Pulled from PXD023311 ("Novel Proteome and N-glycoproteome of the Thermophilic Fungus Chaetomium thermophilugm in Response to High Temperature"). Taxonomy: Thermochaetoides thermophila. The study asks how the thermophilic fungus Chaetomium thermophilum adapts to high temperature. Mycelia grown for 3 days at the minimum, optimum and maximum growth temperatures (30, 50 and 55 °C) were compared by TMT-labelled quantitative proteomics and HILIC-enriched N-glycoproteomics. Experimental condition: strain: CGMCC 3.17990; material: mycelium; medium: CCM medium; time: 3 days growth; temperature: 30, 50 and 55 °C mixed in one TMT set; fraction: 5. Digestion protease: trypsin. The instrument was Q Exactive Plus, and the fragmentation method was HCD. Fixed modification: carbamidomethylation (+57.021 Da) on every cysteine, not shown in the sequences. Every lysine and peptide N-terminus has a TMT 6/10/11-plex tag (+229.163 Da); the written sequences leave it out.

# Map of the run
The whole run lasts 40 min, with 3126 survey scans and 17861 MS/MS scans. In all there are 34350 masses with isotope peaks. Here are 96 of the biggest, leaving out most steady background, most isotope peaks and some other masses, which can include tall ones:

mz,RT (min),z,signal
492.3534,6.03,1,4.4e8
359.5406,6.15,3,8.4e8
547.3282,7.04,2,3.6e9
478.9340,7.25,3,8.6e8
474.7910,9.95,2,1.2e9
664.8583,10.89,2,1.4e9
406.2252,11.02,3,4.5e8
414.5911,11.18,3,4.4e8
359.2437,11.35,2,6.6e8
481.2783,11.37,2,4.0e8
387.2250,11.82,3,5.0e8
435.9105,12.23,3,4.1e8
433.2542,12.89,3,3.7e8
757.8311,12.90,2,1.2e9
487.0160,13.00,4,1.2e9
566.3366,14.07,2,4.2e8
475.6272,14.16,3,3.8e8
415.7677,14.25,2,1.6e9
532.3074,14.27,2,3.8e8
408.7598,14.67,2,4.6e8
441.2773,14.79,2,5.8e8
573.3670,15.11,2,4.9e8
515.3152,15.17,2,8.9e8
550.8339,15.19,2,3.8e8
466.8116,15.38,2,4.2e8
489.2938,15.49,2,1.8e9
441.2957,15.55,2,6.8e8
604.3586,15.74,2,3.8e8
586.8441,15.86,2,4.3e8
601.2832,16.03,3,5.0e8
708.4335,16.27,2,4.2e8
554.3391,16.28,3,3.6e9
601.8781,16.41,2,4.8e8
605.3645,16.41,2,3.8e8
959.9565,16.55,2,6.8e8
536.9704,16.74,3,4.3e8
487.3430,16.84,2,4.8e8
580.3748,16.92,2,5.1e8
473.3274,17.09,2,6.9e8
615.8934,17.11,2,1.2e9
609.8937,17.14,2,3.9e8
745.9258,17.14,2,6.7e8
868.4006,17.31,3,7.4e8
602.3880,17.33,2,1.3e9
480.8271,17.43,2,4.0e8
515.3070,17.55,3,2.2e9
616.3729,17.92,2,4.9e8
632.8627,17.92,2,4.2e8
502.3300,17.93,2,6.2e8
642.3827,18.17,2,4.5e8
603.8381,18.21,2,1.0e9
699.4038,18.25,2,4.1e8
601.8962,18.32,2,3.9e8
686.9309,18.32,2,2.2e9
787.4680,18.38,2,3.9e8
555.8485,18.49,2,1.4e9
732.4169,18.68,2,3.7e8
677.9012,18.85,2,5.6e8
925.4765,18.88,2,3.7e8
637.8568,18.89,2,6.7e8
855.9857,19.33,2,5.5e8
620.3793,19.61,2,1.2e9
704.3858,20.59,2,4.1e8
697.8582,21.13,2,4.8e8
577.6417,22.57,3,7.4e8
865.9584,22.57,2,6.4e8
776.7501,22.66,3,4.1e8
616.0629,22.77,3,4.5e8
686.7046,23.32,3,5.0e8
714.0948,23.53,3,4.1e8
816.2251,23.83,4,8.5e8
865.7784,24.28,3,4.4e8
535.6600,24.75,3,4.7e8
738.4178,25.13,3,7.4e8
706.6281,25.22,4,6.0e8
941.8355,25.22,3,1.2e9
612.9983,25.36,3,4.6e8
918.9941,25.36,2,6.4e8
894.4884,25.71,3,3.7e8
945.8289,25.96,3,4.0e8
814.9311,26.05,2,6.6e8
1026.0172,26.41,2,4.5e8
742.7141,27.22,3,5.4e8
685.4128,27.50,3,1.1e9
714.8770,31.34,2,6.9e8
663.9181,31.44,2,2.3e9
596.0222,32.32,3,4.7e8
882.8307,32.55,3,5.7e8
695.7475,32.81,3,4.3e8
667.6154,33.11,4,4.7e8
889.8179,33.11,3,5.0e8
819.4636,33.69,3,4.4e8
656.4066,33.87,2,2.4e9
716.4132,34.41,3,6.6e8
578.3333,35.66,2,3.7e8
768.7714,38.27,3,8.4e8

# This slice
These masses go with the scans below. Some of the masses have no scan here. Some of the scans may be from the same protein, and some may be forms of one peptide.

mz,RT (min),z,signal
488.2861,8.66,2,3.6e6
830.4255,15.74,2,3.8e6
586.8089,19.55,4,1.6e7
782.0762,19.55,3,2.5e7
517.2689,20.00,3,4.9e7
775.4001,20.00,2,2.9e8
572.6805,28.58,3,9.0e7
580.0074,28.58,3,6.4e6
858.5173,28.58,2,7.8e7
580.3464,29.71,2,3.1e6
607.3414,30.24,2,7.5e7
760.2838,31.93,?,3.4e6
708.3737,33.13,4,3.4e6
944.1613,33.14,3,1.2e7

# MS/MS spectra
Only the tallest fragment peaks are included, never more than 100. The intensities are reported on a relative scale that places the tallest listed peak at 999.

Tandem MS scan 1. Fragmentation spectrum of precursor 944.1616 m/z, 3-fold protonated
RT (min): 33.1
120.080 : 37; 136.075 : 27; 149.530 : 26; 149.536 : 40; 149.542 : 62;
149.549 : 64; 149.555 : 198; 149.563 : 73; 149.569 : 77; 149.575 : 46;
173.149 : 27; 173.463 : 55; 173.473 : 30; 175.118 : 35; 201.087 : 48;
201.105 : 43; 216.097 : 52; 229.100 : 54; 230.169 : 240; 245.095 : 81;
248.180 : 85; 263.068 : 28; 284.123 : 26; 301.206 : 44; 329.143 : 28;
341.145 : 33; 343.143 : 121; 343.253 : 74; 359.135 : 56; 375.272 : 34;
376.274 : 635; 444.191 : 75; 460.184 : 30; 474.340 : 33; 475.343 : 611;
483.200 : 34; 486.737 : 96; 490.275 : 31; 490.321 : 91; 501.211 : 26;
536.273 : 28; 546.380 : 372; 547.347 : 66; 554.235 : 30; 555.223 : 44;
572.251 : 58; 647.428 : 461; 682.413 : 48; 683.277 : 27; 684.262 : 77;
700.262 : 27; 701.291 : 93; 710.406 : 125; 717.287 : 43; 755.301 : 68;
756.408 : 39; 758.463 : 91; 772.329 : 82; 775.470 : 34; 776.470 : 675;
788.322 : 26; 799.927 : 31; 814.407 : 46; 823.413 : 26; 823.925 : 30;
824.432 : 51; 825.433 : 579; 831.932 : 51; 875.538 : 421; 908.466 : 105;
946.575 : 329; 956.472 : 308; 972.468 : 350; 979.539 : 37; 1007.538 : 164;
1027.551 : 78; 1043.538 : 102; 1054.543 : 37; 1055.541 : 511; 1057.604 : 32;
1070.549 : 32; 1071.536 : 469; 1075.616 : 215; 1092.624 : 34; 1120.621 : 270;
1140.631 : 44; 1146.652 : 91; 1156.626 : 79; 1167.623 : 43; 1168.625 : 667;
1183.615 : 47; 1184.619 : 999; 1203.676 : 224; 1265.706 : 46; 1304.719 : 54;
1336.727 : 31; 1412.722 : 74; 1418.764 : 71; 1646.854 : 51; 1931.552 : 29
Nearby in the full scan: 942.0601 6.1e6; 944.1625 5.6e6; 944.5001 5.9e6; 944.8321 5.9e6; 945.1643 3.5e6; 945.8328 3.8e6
Labelled peaks:
ion	m/z
b_8+	1184.619
y_5+	776.470
y_1+	376.274
y_2+	475.343
b_5+	825.433
b_7+	1071.536
y_4+	647.428
y_6+	875.538
y_3+	546.380
b_6+	972.468
y_7+	946.575
b_8-CH4SO+	1120.621
intact tag	230.169
y_10+	1203.676
y_8+	1075.616
b_7-CH4SO+	1007.538
b_4+	710.406
PMN internal	343.143
b_6-CH4SO+	908.466
a_7+	1043.538
y_9+	1146.652
y_5-H2O+	758.463
b_2+	490.321
a_8+	1156.626
PMNT internal	444.191
b_10+	1412.722
b_1+	343.253
y_12+	1418.764
b_3+	547.347
PMNTGA internal	572.251
y_11+	1304.719
PM internal	229.100
NT internal	216.097
y_14++ M+1	824.432
y_14+	1646.854
a_4+	682.413
AE internal	201.087
PM-CO internal	201.105
imm(F)	120.080
y_8-H2O+	1057.604
y_14++	823.925
GAEA internal	329.143
DM[Oxidation] internal	263.068
imm(Y)	136.075
PMNTG internal	501.211
Peptide: LFGYDM[Oxidation]VLPMNTGAEAVETAVK
Confidence: 99%

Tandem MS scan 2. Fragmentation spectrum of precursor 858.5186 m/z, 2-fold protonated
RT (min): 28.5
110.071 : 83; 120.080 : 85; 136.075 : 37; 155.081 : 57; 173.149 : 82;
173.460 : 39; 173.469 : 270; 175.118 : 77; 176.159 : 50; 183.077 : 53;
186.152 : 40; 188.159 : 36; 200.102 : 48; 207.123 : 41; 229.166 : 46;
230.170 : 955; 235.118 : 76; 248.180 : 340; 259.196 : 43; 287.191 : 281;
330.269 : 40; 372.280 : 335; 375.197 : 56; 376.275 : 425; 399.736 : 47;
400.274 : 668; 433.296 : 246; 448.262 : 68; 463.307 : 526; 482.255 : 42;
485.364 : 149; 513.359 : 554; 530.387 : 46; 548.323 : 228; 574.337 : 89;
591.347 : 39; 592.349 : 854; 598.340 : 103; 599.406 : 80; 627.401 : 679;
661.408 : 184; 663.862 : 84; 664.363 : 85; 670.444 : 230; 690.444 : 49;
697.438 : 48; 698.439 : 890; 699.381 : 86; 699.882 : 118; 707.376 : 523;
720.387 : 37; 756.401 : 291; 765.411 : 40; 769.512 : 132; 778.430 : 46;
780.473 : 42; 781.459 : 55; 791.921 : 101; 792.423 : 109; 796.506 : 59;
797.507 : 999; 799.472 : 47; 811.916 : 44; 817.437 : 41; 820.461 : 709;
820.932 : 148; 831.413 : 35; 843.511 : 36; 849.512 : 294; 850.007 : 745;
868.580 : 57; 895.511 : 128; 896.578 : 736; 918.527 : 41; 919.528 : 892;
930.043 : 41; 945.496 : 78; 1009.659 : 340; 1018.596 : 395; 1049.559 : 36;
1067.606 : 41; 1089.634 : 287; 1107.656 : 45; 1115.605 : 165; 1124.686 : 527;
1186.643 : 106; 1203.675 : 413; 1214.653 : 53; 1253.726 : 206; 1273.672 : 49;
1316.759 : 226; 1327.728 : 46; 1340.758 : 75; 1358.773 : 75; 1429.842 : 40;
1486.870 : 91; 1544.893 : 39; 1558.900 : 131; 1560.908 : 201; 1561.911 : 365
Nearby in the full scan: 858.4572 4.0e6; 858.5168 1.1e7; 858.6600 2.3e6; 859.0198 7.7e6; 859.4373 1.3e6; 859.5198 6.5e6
Labelled peaks:
ion	m/z
b_6+	797.507
intact tag	230.170
y_6+	919.528
b_5+	698.439
y_3+	592.349
p-NH3++	850.007
b_7+	896.578
y_5+	820.461
b_4+	627.401
b_2+	400.274
b_3+	513.359
b_9+	1124.686
y_2+	463.307
y_4+	707.376
y_1+	376.275
y_9+	1203.675
y_7+	1018.596
b_8+	1009.659
a_2+	372.280
p-H2O++	849.512
y_8+	1089.634
b_1+	287.191
a_5+	670.444
y_10+	1316.759
b_10+	1253.726
a_3+	485.364
a_6+	769.512
y_9-NH3+	1186.643
y_3-H2O+	574.337
a_4+	599.406
b_11+	1340.758
a_7+	868.580
b_9-NH3+	1107.656
a_1+	259.196
b_6-NH3+	780.473
y_11+	1429.842
Peptide: GLLNAVVIDESK
Confidence: 99%

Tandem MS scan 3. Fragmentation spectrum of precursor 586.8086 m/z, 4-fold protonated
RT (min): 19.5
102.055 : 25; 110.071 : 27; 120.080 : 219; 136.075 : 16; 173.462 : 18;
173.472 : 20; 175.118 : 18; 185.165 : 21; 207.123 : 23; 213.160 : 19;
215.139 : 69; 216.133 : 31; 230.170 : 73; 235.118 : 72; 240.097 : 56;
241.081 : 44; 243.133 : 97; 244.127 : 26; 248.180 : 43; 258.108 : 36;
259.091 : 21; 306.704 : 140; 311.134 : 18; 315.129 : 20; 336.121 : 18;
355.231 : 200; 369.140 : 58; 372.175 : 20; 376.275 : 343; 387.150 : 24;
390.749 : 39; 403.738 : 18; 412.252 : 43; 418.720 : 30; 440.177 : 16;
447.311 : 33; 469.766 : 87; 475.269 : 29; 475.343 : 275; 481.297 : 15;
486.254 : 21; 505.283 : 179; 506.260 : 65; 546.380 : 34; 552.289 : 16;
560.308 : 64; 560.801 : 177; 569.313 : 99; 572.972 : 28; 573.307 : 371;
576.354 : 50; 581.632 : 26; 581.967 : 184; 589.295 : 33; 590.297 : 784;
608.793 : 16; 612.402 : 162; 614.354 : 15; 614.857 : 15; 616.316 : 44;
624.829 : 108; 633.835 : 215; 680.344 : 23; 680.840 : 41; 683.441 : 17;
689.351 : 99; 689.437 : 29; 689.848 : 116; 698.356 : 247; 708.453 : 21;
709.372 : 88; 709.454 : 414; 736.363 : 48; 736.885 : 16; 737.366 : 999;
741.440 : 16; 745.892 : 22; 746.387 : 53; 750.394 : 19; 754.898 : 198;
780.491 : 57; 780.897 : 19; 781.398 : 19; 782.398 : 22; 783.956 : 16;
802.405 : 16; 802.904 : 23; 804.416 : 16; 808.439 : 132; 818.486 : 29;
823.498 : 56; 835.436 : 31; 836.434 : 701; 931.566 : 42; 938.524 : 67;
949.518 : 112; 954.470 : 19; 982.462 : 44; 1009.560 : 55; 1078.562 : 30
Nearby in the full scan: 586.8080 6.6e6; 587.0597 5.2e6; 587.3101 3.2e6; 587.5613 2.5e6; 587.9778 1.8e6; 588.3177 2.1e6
Labelled peaks:
ion	m/z
b_5+	737.366
b_4+	590.297
b_6+	836.434
y_4+	709.454
y_1+	376.275
y_2+	475.343
y_10++	698.356
imm(F)	120.080
y_9++	633.835
y_4++	355.231
y_11++	754.898
y_7++	505.283
y_8-NH3++	560.801
y_3+	612.402
y_3++	306.704
a_6+	808.439
y_10-NH3++	689.848
b_7+	949.518
y_9-H2O++	624.829
y_8++	569.313
y_10-H2O++	689.351
LE internal	243.133
a_5+	709.372
y_6++	469.766
intact tag	230.170
PH internal	235.118
LE-CO internal	215.139
y_6+	938.524
y_8-H2O++	560.308
EEQ-H2O internal	369.140
y_5+	823.498
EQ-H2O internal	240.097
y_7+	1009.560
y_11-NH3++	746.387
EE-H2O internal	241.081
y_5++	412.252
EQ internal	258.108
b_8+	1078.562
b_3+	475.269
imm(H)	110.071
imm(E)	102.055
EEQ internal	387.150
PH-CO internal	207.123
y_11-H2O++	745.892
VL-CO internal	185.165
EE internal	259.091
LEE internal	372.175
QAD internal	315.129
VL internal	213.160
y_5-NH3++	403.738
Peptide: TGSDFVLEEQADNPHVK
Confidence: 99%

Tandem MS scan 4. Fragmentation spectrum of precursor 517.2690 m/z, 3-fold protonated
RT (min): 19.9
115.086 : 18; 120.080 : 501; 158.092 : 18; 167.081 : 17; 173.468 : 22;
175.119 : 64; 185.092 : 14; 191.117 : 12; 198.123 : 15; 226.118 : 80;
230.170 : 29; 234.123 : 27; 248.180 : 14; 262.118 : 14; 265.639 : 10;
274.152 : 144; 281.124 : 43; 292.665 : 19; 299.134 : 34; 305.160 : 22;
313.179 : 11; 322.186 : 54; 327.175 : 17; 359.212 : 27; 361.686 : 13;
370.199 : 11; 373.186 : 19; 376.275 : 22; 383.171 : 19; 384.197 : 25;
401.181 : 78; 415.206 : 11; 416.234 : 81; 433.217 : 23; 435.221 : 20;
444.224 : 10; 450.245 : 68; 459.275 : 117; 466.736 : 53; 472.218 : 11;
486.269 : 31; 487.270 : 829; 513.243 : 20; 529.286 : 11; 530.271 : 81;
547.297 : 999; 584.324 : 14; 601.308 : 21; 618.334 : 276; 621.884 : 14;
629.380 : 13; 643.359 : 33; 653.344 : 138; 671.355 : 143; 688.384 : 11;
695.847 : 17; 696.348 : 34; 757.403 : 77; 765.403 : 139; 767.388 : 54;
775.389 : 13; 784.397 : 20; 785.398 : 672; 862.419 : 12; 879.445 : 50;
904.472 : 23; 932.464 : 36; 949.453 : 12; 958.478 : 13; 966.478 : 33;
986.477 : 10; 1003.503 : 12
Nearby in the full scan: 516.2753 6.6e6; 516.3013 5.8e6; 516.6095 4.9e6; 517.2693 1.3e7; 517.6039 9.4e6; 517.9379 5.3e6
Labelled peaks:
ion	m/z
y_4+	547.297
b_3+	487.270
b_6+	785.398
imm(F)	120.080
y_5+	618.334
y_4++	274.152
b_5+	671.355
y_6+	765.403
b_5-H2O+	653.344
a_3+	459.275
y_4-NH3+	530.271
b_2+	416.234
PQ internal	226.118
a_6+	757.403
y_3+	450.245
y_1+	175.119
b_6-H2O+	767.388
y_2+	322.186
y_7+	879.445
PSN-H2O internal	281.124
b_7+	932.464
PSN internal	299.134
a_5+	643.359
y_8+	966.478
intact tag	230.170
b_1+	359.212
NF-CO internal	234.123
y_3-NH3+	433.217
a_7+	904.472
y_2-NH3+	305.160
y_5-NH3+	601.308
PQF internal	373.186
y_1-NH3+	158.092
PS-H2O internal	167.081
PQ-CO internal	198.123
PS internal	185.092
NF internal	262.118
b_4+	584.324
y_7-NH3+	862.419
y_8-NH3+	949.453
b_8+	1003.503
y_4-H2O+	529.286
b_8-NH3+	986.477
y_4-NH3++	265.639
FAPQ internal	444.224
Peptide: EGAPSNFAPQFR
Confidence: 99%

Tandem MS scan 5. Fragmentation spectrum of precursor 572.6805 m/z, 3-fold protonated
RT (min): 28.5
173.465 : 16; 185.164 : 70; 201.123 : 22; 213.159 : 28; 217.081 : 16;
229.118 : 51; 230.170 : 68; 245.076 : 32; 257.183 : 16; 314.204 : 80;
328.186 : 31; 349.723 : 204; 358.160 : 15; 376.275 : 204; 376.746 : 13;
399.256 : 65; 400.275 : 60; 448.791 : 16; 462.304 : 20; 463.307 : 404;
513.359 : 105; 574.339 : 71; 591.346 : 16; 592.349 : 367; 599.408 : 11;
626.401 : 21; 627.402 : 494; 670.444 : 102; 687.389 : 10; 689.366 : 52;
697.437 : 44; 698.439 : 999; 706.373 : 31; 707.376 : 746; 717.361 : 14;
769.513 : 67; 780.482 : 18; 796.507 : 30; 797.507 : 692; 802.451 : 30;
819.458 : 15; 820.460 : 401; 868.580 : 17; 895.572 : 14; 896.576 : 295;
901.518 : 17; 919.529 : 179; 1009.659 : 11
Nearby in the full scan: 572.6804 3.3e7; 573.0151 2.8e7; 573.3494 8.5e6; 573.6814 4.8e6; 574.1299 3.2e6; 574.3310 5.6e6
The same neutral mass as scan 2, in a different charge state and at about the same time. The peaks in common include scan 2's b_7+, b_8+, y_1+, y_2+, y_3+, y_4+, y_5+ and y_6+.
Labelled peaks:
ion	m/z
b_5+	698.439
y_4+	707.376
b_6+	797.507
b_4+	627.402
y_2+	463.307
y_5+	820.460
y_3+	592.349
b_7+	896.576
y_1+	376.275
y_6+	919.529
b_3+	513.359
a_5+	670.444
y_3-H2O+	574.339
VI-CO internal	185.164
intact tag	230.170
a_6+	769.513
b_2+	400.275
y_4-H2O+	689.366
ID internal	229.118
DE internal	245.076
VID internal	328.186
y_5-H2O+	802.451
VI internal	213.159
ID-CO internal	201.123
b_6-NH3+	780.482
a_7+	868.580
y_6-H2O+	901.518
ES internal	217.081
IDE internal	358.160
b_8+	1009.659
a_4+	599.408
Peptide: GLLNAVVIDESK
Confidence: 99%

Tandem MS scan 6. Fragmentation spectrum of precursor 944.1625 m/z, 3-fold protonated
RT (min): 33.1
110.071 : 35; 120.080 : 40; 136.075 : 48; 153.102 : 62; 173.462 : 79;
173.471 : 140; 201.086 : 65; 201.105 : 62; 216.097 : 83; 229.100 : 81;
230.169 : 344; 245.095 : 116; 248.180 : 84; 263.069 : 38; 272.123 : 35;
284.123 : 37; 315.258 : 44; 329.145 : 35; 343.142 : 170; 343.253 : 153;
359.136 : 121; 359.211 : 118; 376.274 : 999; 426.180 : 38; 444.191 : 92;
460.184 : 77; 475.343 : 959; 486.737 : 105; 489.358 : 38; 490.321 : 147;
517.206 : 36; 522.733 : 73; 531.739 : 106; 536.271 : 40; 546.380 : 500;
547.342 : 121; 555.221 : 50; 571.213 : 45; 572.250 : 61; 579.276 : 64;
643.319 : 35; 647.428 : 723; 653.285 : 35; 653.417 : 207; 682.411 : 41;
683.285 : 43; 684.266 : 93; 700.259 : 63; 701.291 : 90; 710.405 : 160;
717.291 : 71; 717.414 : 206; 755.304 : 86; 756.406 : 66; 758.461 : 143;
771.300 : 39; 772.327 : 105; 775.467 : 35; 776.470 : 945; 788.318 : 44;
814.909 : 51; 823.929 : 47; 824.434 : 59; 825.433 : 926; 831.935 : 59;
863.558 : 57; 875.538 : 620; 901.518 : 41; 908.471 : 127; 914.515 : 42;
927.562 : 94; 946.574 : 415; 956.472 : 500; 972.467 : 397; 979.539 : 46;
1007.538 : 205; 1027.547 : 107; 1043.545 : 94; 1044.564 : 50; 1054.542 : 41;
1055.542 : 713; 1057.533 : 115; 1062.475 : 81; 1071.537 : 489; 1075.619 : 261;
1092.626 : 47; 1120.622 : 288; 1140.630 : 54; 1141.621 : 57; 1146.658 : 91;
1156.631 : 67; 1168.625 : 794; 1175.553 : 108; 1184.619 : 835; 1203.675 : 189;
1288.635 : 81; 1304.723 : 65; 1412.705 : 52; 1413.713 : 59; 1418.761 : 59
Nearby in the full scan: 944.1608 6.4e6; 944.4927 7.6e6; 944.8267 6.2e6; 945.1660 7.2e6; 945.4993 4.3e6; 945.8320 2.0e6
The same precursor as scan 1 and at about the same time. Shared peaks include scan 1's y_6+, y_7+, y_8+, y_9+, y_10+, y_11+, y_12+ and y_14++.
Labelled peaks:
ion	m/z
y_1+	376.274
y_2+	475.343
y_5+	776.470
b_5+	825.433
b_8+	1184.619
y_4+	647.428
y_6+	875.538
y_3+	546.380
b_7+	1071.537
y_7+	946.574
b_6+	972.467
intact tag	230.169
b_8-CH4SO+	1120.622
y_8+	1075.619
b_7-CH4SO+	1007.538
y_10+	1203.675
PMN internal	343.142
b_4+	710.405
b_1+	343.253
b_2+	490.321
y_5-H2O+	758.461
b_6-CH4SO+	908.471
b_3+	547.342
a_7+	1043.545
PMNT internal	444.191
y_9+	1146.658
NT internal	216.097
PM internal	229.100
a_8+	1156.631
AE internal	201.086
y_11+	1304.723
PM-CO internal	201.105
PMNTGA internal	572.250
y_14++ M+1	824.434
y_12+	1418.761
b_10+ M+1	1413.713
b_10+	1412.705
imm(Y)	136.075
y_14++	823.929
a_1+	315.258
a_4+	682.411
imm(F)	120.080
DM[Oxidation] internal	263.069
GAEA internal	329.145
AEA internal	272.123
Peptide: LFGYDM[Oxidation]VLPMNTGAEAVETAVK
Confidence: 98%

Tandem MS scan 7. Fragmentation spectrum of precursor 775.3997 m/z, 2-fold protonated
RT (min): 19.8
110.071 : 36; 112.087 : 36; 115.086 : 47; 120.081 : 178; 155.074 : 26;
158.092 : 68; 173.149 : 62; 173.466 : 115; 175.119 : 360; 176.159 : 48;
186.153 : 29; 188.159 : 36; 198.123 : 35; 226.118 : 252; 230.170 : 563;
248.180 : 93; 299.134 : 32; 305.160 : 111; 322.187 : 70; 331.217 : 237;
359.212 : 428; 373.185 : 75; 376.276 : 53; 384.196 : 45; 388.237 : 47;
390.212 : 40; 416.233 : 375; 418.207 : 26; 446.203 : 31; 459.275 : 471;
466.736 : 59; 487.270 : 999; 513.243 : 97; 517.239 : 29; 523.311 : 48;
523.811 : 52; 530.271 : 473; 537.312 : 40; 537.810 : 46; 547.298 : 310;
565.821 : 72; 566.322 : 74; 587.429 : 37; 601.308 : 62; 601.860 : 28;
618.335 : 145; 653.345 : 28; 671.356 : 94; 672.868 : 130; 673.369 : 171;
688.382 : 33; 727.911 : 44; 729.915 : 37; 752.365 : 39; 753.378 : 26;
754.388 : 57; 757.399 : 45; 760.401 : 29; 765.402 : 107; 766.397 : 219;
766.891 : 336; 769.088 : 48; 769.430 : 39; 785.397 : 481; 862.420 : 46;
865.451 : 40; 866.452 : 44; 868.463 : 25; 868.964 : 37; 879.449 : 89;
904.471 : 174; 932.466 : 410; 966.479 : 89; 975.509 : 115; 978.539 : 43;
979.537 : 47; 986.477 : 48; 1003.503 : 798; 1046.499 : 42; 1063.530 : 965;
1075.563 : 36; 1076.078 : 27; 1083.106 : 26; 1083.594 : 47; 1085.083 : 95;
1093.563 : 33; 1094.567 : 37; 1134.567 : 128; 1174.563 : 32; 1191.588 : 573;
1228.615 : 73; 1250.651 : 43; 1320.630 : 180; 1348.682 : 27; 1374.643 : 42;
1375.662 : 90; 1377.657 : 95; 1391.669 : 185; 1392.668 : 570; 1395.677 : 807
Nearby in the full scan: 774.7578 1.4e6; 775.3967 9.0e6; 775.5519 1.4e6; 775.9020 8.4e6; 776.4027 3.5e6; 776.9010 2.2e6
The same neutral mass as scan 4, at another charge and at about the same time. The peaks in common include scan 4's b_8+, y_1+, y_2+, y_4+, y_5+, y_6+, y_7+ and y_8+.
Labelled peaks:
ion	m/z
b_3+	487.270
y_9+	1063.530
b_8+	1003.503
y_11+	1191.588
intact tag	230.170
b_6+	785.397
y_4-NH3+	530.271
a_3+	459.275
b_1+	359.212
b_7+	932.466
b_2+	416.233
y_1+	175.119
p-NH3++	766.891
y_4+	547.298
PQ internal	226.118
a_1+	331.217
p-H2O++	766.397
imm(F)	120.081
a_7+	904.471
y_5+	618.335
y_10+	1134.567
a_8+	975.509
y_2-NH3+	305.160
y_6+	765.402
b_5+	671.356
y_8+	966.479
y_7+	879.449
PQF internal	373.185
b_10+	1228.615
y_2+	322.187
y_1-NH3+	158.092
y_5-NH3+	601.308
b_8-NH3+	986.477
a_2+	388.237
y_7-NH3+	862.420
a_6+	757.399
y_9-NH3+	1046.499
imm(R-NH3)	112.087
PQ-CO internal	198.123
y_11-NH3+	1174.563
PSN internal	299.134
PSNF internal	446.203
PSNFA internal	517.239
b_5-H2O+	653.345
Peptide: EGAPSNFAPQFR
Confidence: 99%
Looks chimeric with: KYEGHGVDILTFNQSR [z=3] - y_3+ 390.212, y_6+ 752.365, y_7+ 865.451, y_8+ 978.539, y_9+ 1093.563

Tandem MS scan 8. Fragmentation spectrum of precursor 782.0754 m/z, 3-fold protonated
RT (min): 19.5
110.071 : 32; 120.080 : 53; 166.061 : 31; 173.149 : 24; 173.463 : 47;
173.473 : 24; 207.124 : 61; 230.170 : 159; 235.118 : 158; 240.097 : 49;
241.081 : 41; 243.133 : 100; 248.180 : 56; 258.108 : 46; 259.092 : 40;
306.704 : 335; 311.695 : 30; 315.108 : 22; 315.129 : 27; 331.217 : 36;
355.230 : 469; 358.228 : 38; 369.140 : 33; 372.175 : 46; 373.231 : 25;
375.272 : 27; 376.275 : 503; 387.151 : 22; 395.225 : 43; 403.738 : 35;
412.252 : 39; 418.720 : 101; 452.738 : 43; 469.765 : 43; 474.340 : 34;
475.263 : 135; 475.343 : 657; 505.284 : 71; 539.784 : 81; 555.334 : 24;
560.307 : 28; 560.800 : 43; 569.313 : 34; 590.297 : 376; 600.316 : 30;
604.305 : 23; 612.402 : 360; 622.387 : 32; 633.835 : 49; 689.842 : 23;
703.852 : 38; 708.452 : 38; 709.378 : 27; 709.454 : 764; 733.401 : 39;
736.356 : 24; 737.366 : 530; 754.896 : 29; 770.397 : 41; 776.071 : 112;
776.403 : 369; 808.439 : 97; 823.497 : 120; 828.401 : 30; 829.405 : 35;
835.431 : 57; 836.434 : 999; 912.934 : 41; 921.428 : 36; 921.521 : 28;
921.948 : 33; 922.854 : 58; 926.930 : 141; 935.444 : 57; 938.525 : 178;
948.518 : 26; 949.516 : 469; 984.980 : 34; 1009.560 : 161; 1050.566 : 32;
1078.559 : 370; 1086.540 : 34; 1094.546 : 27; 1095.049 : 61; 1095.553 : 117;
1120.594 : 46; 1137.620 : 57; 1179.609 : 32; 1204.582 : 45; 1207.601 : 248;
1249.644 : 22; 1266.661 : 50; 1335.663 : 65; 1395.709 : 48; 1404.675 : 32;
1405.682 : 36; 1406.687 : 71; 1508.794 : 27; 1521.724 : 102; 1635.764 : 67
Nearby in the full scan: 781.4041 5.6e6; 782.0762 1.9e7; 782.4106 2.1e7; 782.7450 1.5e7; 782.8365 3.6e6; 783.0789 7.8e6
Same neutral mass as scan 3, at another charge and at about the same time. The peaks in common include scan 3's y_5++, y_6+, y_6++, y_7+, y_7++, y_8++, y_9++ and y_11++.
Labelled peaks:
ion	m/z
b_6+	836.434
y_4+	709.454
y_2+	475.343
b_5+	737.366
y_1+	376.275
y_4++	355.230
b_7+	949.516
b_4+	590.297
b_8+	1078.559
p-NH3+++	776.403
y_3+	612.402
y_3++	306.704
b_9+	1207.601
y_6+	938.525
y_7+	1009.560
intact tag	230.170
PH internal	235.118
b_15-NH3++	926.930
y_5+	823.497
p-H2O+++	776.071
b_12+	1521.724
LE internal	243.133
a_6+	808.439
b_11+	1406.687
y_7++	505.284
b_13+	1635.764
b_10+	1335.663
PH-CO internal	207.124
b_15++	935.444
y_8+	1137.620
imm(F)	120.080
y_9+	1266.661
y_9++	633.835
EQ-H2O internal	240.097
y_10+	1395.709
LEE internal	372.175
EQ internal	258.108
y_8-NH3+	1120.594
y_6++	469.765
y_8-NH3++	560.800
EE-H2O internal	241.081
EE internal	259.092
y_5++	412.252
b_1+	331.217
y_5-NH3++	403.738
y_8++	569.313
b_16++	984.980
EEQ-H2O internal	369.140
imm(H)	110.071
a_8+	1050.566
a_9+	1179.609
y_11++	754.896
y_8-H2O++	560.307
a_7+	921.521
y_11+	1508.794
QAD internal	315.129
y_10-NH3++	689.842
EEQ internal	387.151
y_9-NH3+	1249.644
Peptide: TGSDFVLEEQADNPHVK
Confidence: 99%

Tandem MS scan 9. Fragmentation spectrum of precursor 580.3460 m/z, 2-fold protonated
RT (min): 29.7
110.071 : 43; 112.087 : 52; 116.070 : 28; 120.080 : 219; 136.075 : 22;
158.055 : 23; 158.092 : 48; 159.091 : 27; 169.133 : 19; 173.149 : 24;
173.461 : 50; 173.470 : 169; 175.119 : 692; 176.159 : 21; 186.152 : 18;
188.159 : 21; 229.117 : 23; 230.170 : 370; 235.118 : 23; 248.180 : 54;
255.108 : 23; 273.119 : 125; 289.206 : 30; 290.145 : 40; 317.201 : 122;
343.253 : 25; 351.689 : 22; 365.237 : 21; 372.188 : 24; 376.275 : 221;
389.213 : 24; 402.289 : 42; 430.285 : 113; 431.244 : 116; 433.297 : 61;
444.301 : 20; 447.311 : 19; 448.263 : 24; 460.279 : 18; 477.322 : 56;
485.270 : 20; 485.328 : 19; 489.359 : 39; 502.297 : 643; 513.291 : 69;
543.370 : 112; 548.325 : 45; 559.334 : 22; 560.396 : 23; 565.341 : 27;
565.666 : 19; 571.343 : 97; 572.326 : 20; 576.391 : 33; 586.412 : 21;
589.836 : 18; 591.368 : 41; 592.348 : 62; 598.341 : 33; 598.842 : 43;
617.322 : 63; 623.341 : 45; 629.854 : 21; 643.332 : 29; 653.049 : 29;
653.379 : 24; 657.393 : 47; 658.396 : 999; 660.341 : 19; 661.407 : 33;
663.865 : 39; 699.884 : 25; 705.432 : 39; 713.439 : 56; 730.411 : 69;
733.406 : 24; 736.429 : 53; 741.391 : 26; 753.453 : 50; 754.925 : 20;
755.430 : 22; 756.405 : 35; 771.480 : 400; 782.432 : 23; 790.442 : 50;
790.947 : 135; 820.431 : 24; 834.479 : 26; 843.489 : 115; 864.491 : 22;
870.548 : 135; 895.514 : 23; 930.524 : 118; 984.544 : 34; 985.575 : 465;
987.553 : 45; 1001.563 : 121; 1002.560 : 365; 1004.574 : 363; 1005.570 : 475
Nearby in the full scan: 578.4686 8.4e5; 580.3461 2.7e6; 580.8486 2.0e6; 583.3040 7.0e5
Labelled peaks:
ion	m/z
b_4+	658.396
y_1+	175.119
y_4+	502.297
b_7+	985.575
b_5+	771.480
intact tag	230.170
b_6+	870.548
y_2-NH3+	273.119
b_1+	317.201
y_7+	843.489
b_2+	430.285
b_3+	543.370
p-H2O++	571.343
y_6+	730.411
y_5+	617.322
imm(R-NH3)	112.087
y_1-NH3+	158.092
a_2+	402.289
y_2+	290.145
a_1+	289.206
y_3-NH3+	372.188
y_3+	389.213
LD internal	229.117
y_4-NH3+	485.270
Peptide: SLLDLVDR
Confidence: 99%

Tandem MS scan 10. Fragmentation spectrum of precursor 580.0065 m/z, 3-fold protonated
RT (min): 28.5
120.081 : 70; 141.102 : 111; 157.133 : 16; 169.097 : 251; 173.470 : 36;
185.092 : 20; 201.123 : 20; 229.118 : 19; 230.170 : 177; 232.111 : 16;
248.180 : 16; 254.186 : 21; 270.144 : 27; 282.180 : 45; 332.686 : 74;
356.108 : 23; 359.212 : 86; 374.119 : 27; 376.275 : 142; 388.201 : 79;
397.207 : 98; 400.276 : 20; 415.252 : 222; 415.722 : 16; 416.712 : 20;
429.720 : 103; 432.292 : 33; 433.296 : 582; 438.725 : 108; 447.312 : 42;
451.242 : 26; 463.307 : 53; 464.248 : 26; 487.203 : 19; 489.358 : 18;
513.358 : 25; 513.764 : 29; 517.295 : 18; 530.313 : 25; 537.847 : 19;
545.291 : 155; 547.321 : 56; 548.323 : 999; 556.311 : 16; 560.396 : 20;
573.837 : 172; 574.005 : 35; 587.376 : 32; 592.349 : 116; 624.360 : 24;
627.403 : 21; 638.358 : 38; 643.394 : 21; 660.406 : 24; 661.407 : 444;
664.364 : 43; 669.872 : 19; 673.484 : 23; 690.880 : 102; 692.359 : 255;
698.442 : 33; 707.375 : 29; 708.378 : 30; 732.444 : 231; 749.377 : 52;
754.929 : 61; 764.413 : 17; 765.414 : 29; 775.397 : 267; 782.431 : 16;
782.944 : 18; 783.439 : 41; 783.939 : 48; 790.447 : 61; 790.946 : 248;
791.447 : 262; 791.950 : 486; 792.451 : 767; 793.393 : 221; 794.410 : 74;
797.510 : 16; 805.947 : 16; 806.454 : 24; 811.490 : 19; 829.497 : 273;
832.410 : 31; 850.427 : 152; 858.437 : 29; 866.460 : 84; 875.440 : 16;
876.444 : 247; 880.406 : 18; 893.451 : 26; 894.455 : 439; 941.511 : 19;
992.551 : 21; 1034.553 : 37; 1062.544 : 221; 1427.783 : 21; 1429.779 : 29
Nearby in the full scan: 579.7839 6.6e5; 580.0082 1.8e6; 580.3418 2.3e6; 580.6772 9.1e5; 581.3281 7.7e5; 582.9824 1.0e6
Labelled peaks:
ion	m/z
intact tag	230.170
y_1+	376.275
y_3+	592.349
y_2+	463.307
p-H2O+++	574.005
b_5+	698.442
b_3+	513.358
b_4+	627.403
b_2+	400.276
y_6+	941.511
y_10++	669.872
b_6+	797.510
y_8++	556.311
Peptide: GLLNAVVIDESK plus a sodium ion in place of a proton (+21.982 Da), site not determined
Confidence: 40%

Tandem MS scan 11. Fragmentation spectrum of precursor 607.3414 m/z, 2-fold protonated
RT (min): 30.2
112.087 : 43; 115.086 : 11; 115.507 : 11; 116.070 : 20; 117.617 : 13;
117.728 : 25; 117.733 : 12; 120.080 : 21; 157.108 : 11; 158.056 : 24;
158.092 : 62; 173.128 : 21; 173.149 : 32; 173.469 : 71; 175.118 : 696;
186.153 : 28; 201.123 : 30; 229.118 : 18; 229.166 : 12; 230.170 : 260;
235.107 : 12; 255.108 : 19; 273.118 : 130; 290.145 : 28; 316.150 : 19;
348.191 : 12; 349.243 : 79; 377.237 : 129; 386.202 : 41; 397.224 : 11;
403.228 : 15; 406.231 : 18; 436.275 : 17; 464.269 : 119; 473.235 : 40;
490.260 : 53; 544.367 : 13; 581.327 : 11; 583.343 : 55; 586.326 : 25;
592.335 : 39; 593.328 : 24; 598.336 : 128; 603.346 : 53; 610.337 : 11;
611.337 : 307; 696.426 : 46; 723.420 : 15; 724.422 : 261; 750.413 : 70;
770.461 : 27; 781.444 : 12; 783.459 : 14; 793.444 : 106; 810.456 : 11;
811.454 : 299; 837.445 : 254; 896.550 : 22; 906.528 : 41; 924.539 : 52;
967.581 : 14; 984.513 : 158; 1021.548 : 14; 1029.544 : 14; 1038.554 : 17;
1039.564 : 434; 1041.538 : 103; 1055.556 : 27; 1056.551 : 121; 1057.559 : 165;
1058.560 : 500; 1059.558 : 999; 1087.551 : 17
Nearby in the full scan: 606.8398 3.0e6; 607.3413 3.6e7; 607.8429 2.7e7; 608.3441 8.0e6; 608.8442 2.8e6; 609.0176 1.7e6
Labelled peaks:
ion	m/z
y_1+	175.118
b_7+	1039.564
b_3+	611.337
b_5+	811.454
b_4+	724.422
intact tag	230.170
y_7+	837.445
y_2-NH3+	273.118
b_1+	377.237
p-H2O++	598.336
b_2+	464.269
b_5-H2O+	793.444
a_1+	349.243
y_6+	750.413
y_1-NH3+	158.092
a_3+	583.343
y_4+	490.260
y_5+	603.346
b_6+	924.539
a_4+	696.426
imm(R-NH3)	112.087
y_3-NH3+	386.202
b_6-H2O+	906.528
y_4-NH3+	473.235
IS internal	201.123
y_2+	290.145
b_3-H2O+	593.328
imm(F)	120.080
IS-CO internal	173.128
SLD internal	316.150
LD internal	229.118
a_2+	436.275
y_3+	403.228
a_5+	783.459
b_7-H2O+	1021.548
SFI internal	348.191
SF internal	235.107
y_1-H2O+	157.108
Peptide: FSFISLDR
Confidence: 99%

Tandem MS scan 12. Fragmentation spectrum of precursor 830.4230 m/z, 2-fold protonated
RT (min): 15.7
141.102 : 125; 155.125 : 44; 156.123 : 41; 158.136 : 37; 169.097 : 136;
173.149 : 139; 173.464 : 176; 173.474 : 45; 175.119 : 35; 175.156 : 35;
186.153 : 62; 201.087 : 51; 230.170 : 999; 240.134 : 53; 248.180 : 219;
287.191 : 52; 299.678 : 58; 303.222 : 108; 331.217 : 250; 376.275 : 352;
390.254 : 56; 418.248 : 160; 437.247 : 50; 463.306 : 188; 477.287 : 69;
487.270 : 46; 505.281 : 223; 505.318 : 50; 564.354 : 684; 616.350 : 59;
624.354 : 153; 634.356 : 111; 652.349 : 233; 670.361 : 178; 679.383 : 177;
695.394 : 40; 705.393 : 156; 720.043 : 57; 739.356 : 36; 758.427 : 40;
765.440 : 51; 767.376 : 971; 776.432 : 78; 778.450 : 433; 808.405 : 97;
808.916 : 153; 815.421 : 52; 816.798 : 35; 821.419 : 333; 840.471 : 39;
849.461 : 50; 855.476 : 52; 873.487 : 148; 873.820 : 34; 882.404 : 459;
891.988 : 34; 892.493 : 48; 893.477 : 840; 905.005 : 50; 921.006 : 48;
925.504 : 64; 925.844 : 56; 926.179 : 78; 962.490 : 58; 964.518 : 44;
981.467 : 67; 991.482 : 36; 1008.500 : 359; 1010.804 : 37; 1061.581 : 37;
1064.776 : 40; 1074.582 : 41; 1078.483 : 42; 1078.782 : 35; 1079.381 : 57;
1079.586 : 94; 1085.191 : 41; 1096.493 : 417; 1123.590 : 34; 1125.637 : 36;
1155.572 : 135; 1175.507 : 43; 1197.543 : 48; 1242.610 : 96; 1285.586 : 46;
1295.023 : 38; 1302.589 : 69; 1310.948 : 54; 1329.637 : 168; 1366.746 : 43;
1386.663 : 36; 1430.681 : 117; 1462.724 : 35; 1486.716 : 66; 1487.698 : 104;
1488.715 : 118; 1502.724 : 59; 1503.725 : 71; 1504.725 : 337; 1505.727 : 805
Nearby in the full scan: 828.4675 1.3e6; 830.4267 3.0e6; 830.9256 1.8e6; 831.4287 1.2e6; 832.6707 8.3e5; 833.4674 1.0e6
Labelled peaks:
ion	m/z
intact tag	230.170
b_5+	767.376
y_6+	893.477
y_3+	564.354
b_6+	882.404
y_5+	778.450
b_8+	1096.493
y_7+	1008.500
y_1+	376.275
p-H2O++	821.419
b_1+	331.217
b_4+	652.349
b_3+	505.281
y_2+	463.306
y_4+	679.383
y_10+	1329.637
b_2+	418.248
a_4+	624.354
y_8+	1155.572
a_1+	303.222
y_9+	1242.610
a_3+	477.287
b_7+	981.467
a_2+	390.254
b_9+	1197.543
b_3-H2O+	487.270
b_8-H2O+	1078.483
y_7-NH3+	991.482
Peptide: TSSFN[Deamidated]DVDTSK
Confidence: 99%

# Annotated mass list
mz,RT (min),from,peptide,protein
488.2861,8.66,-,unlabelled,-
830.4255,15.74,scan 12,TSSFN[Deamidated]DVDTSK,Secreted protein (G0SFS7)
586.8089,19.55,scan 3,TGSDFVLEEQADNPHVK,Secreted protein (G0SFS7)
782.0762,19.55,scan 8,TGSDFVLEEQADNPHVK,Secreted protein (G0SFS7)
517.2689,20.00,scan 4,EGAPSNFAPQFR,40S ribosomal protein s10-like protein (G0RZD8)
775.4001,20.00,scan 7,EGAPSNFAPQFR,40S ribosomal protein s10-like protein (G0RZD8)
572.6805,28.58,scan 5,GLLNAVVIDESK,Ornithine aminotransferase (G0SFI4)
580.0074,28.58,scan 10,GLLNAVVIDESK with a sodium ion in place of a proton (+21.982 Da) (unlocalised) (only a guess),"Ornithine aminotransferase (G0SFI4), if the peptide is right"
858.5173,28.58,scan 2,GLLNAVVIDESK,Ornithine aminotransferase (G0SFI4)
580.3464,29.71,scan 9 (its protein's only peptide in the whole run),SLLDLVDR,Anaphase-promoting complex subunit 4 (G0S6I3) (rests on one peptide)
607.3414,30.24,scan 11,FSFISLDR,Secreted protein (G0SFS7)
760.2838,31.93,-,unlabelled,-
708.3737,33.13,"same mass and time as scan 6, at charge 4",LFGYDM[Oxidation]VLPMNTGAEAVETAVK,Ornithine aminotransferase (G0SFI4)
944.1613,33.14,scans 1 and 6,LFGYDM[Oxidation]VLPMNTGAEAVETAVK,Ornithine aminotransferase (G0SFI4)

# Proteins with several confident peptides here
- Scans 1, 2, 5 and 6: 2 peptides of Ornithine aminotransferase (CTHT_0070940, G0SFI4, Chaetomium thermophilum). These scans cover residues 117-138 and 372-383 of its 447 residues. Scan 10 may belong here too.
- Scans 3, 8, 11 and 12: 3 peptides of Secreted protein (CTHT_0071970, G0SFS7, Chaetomium thermophilum). These scans cover residues 34-50, 84-94 and 232-239 of its 373 residues.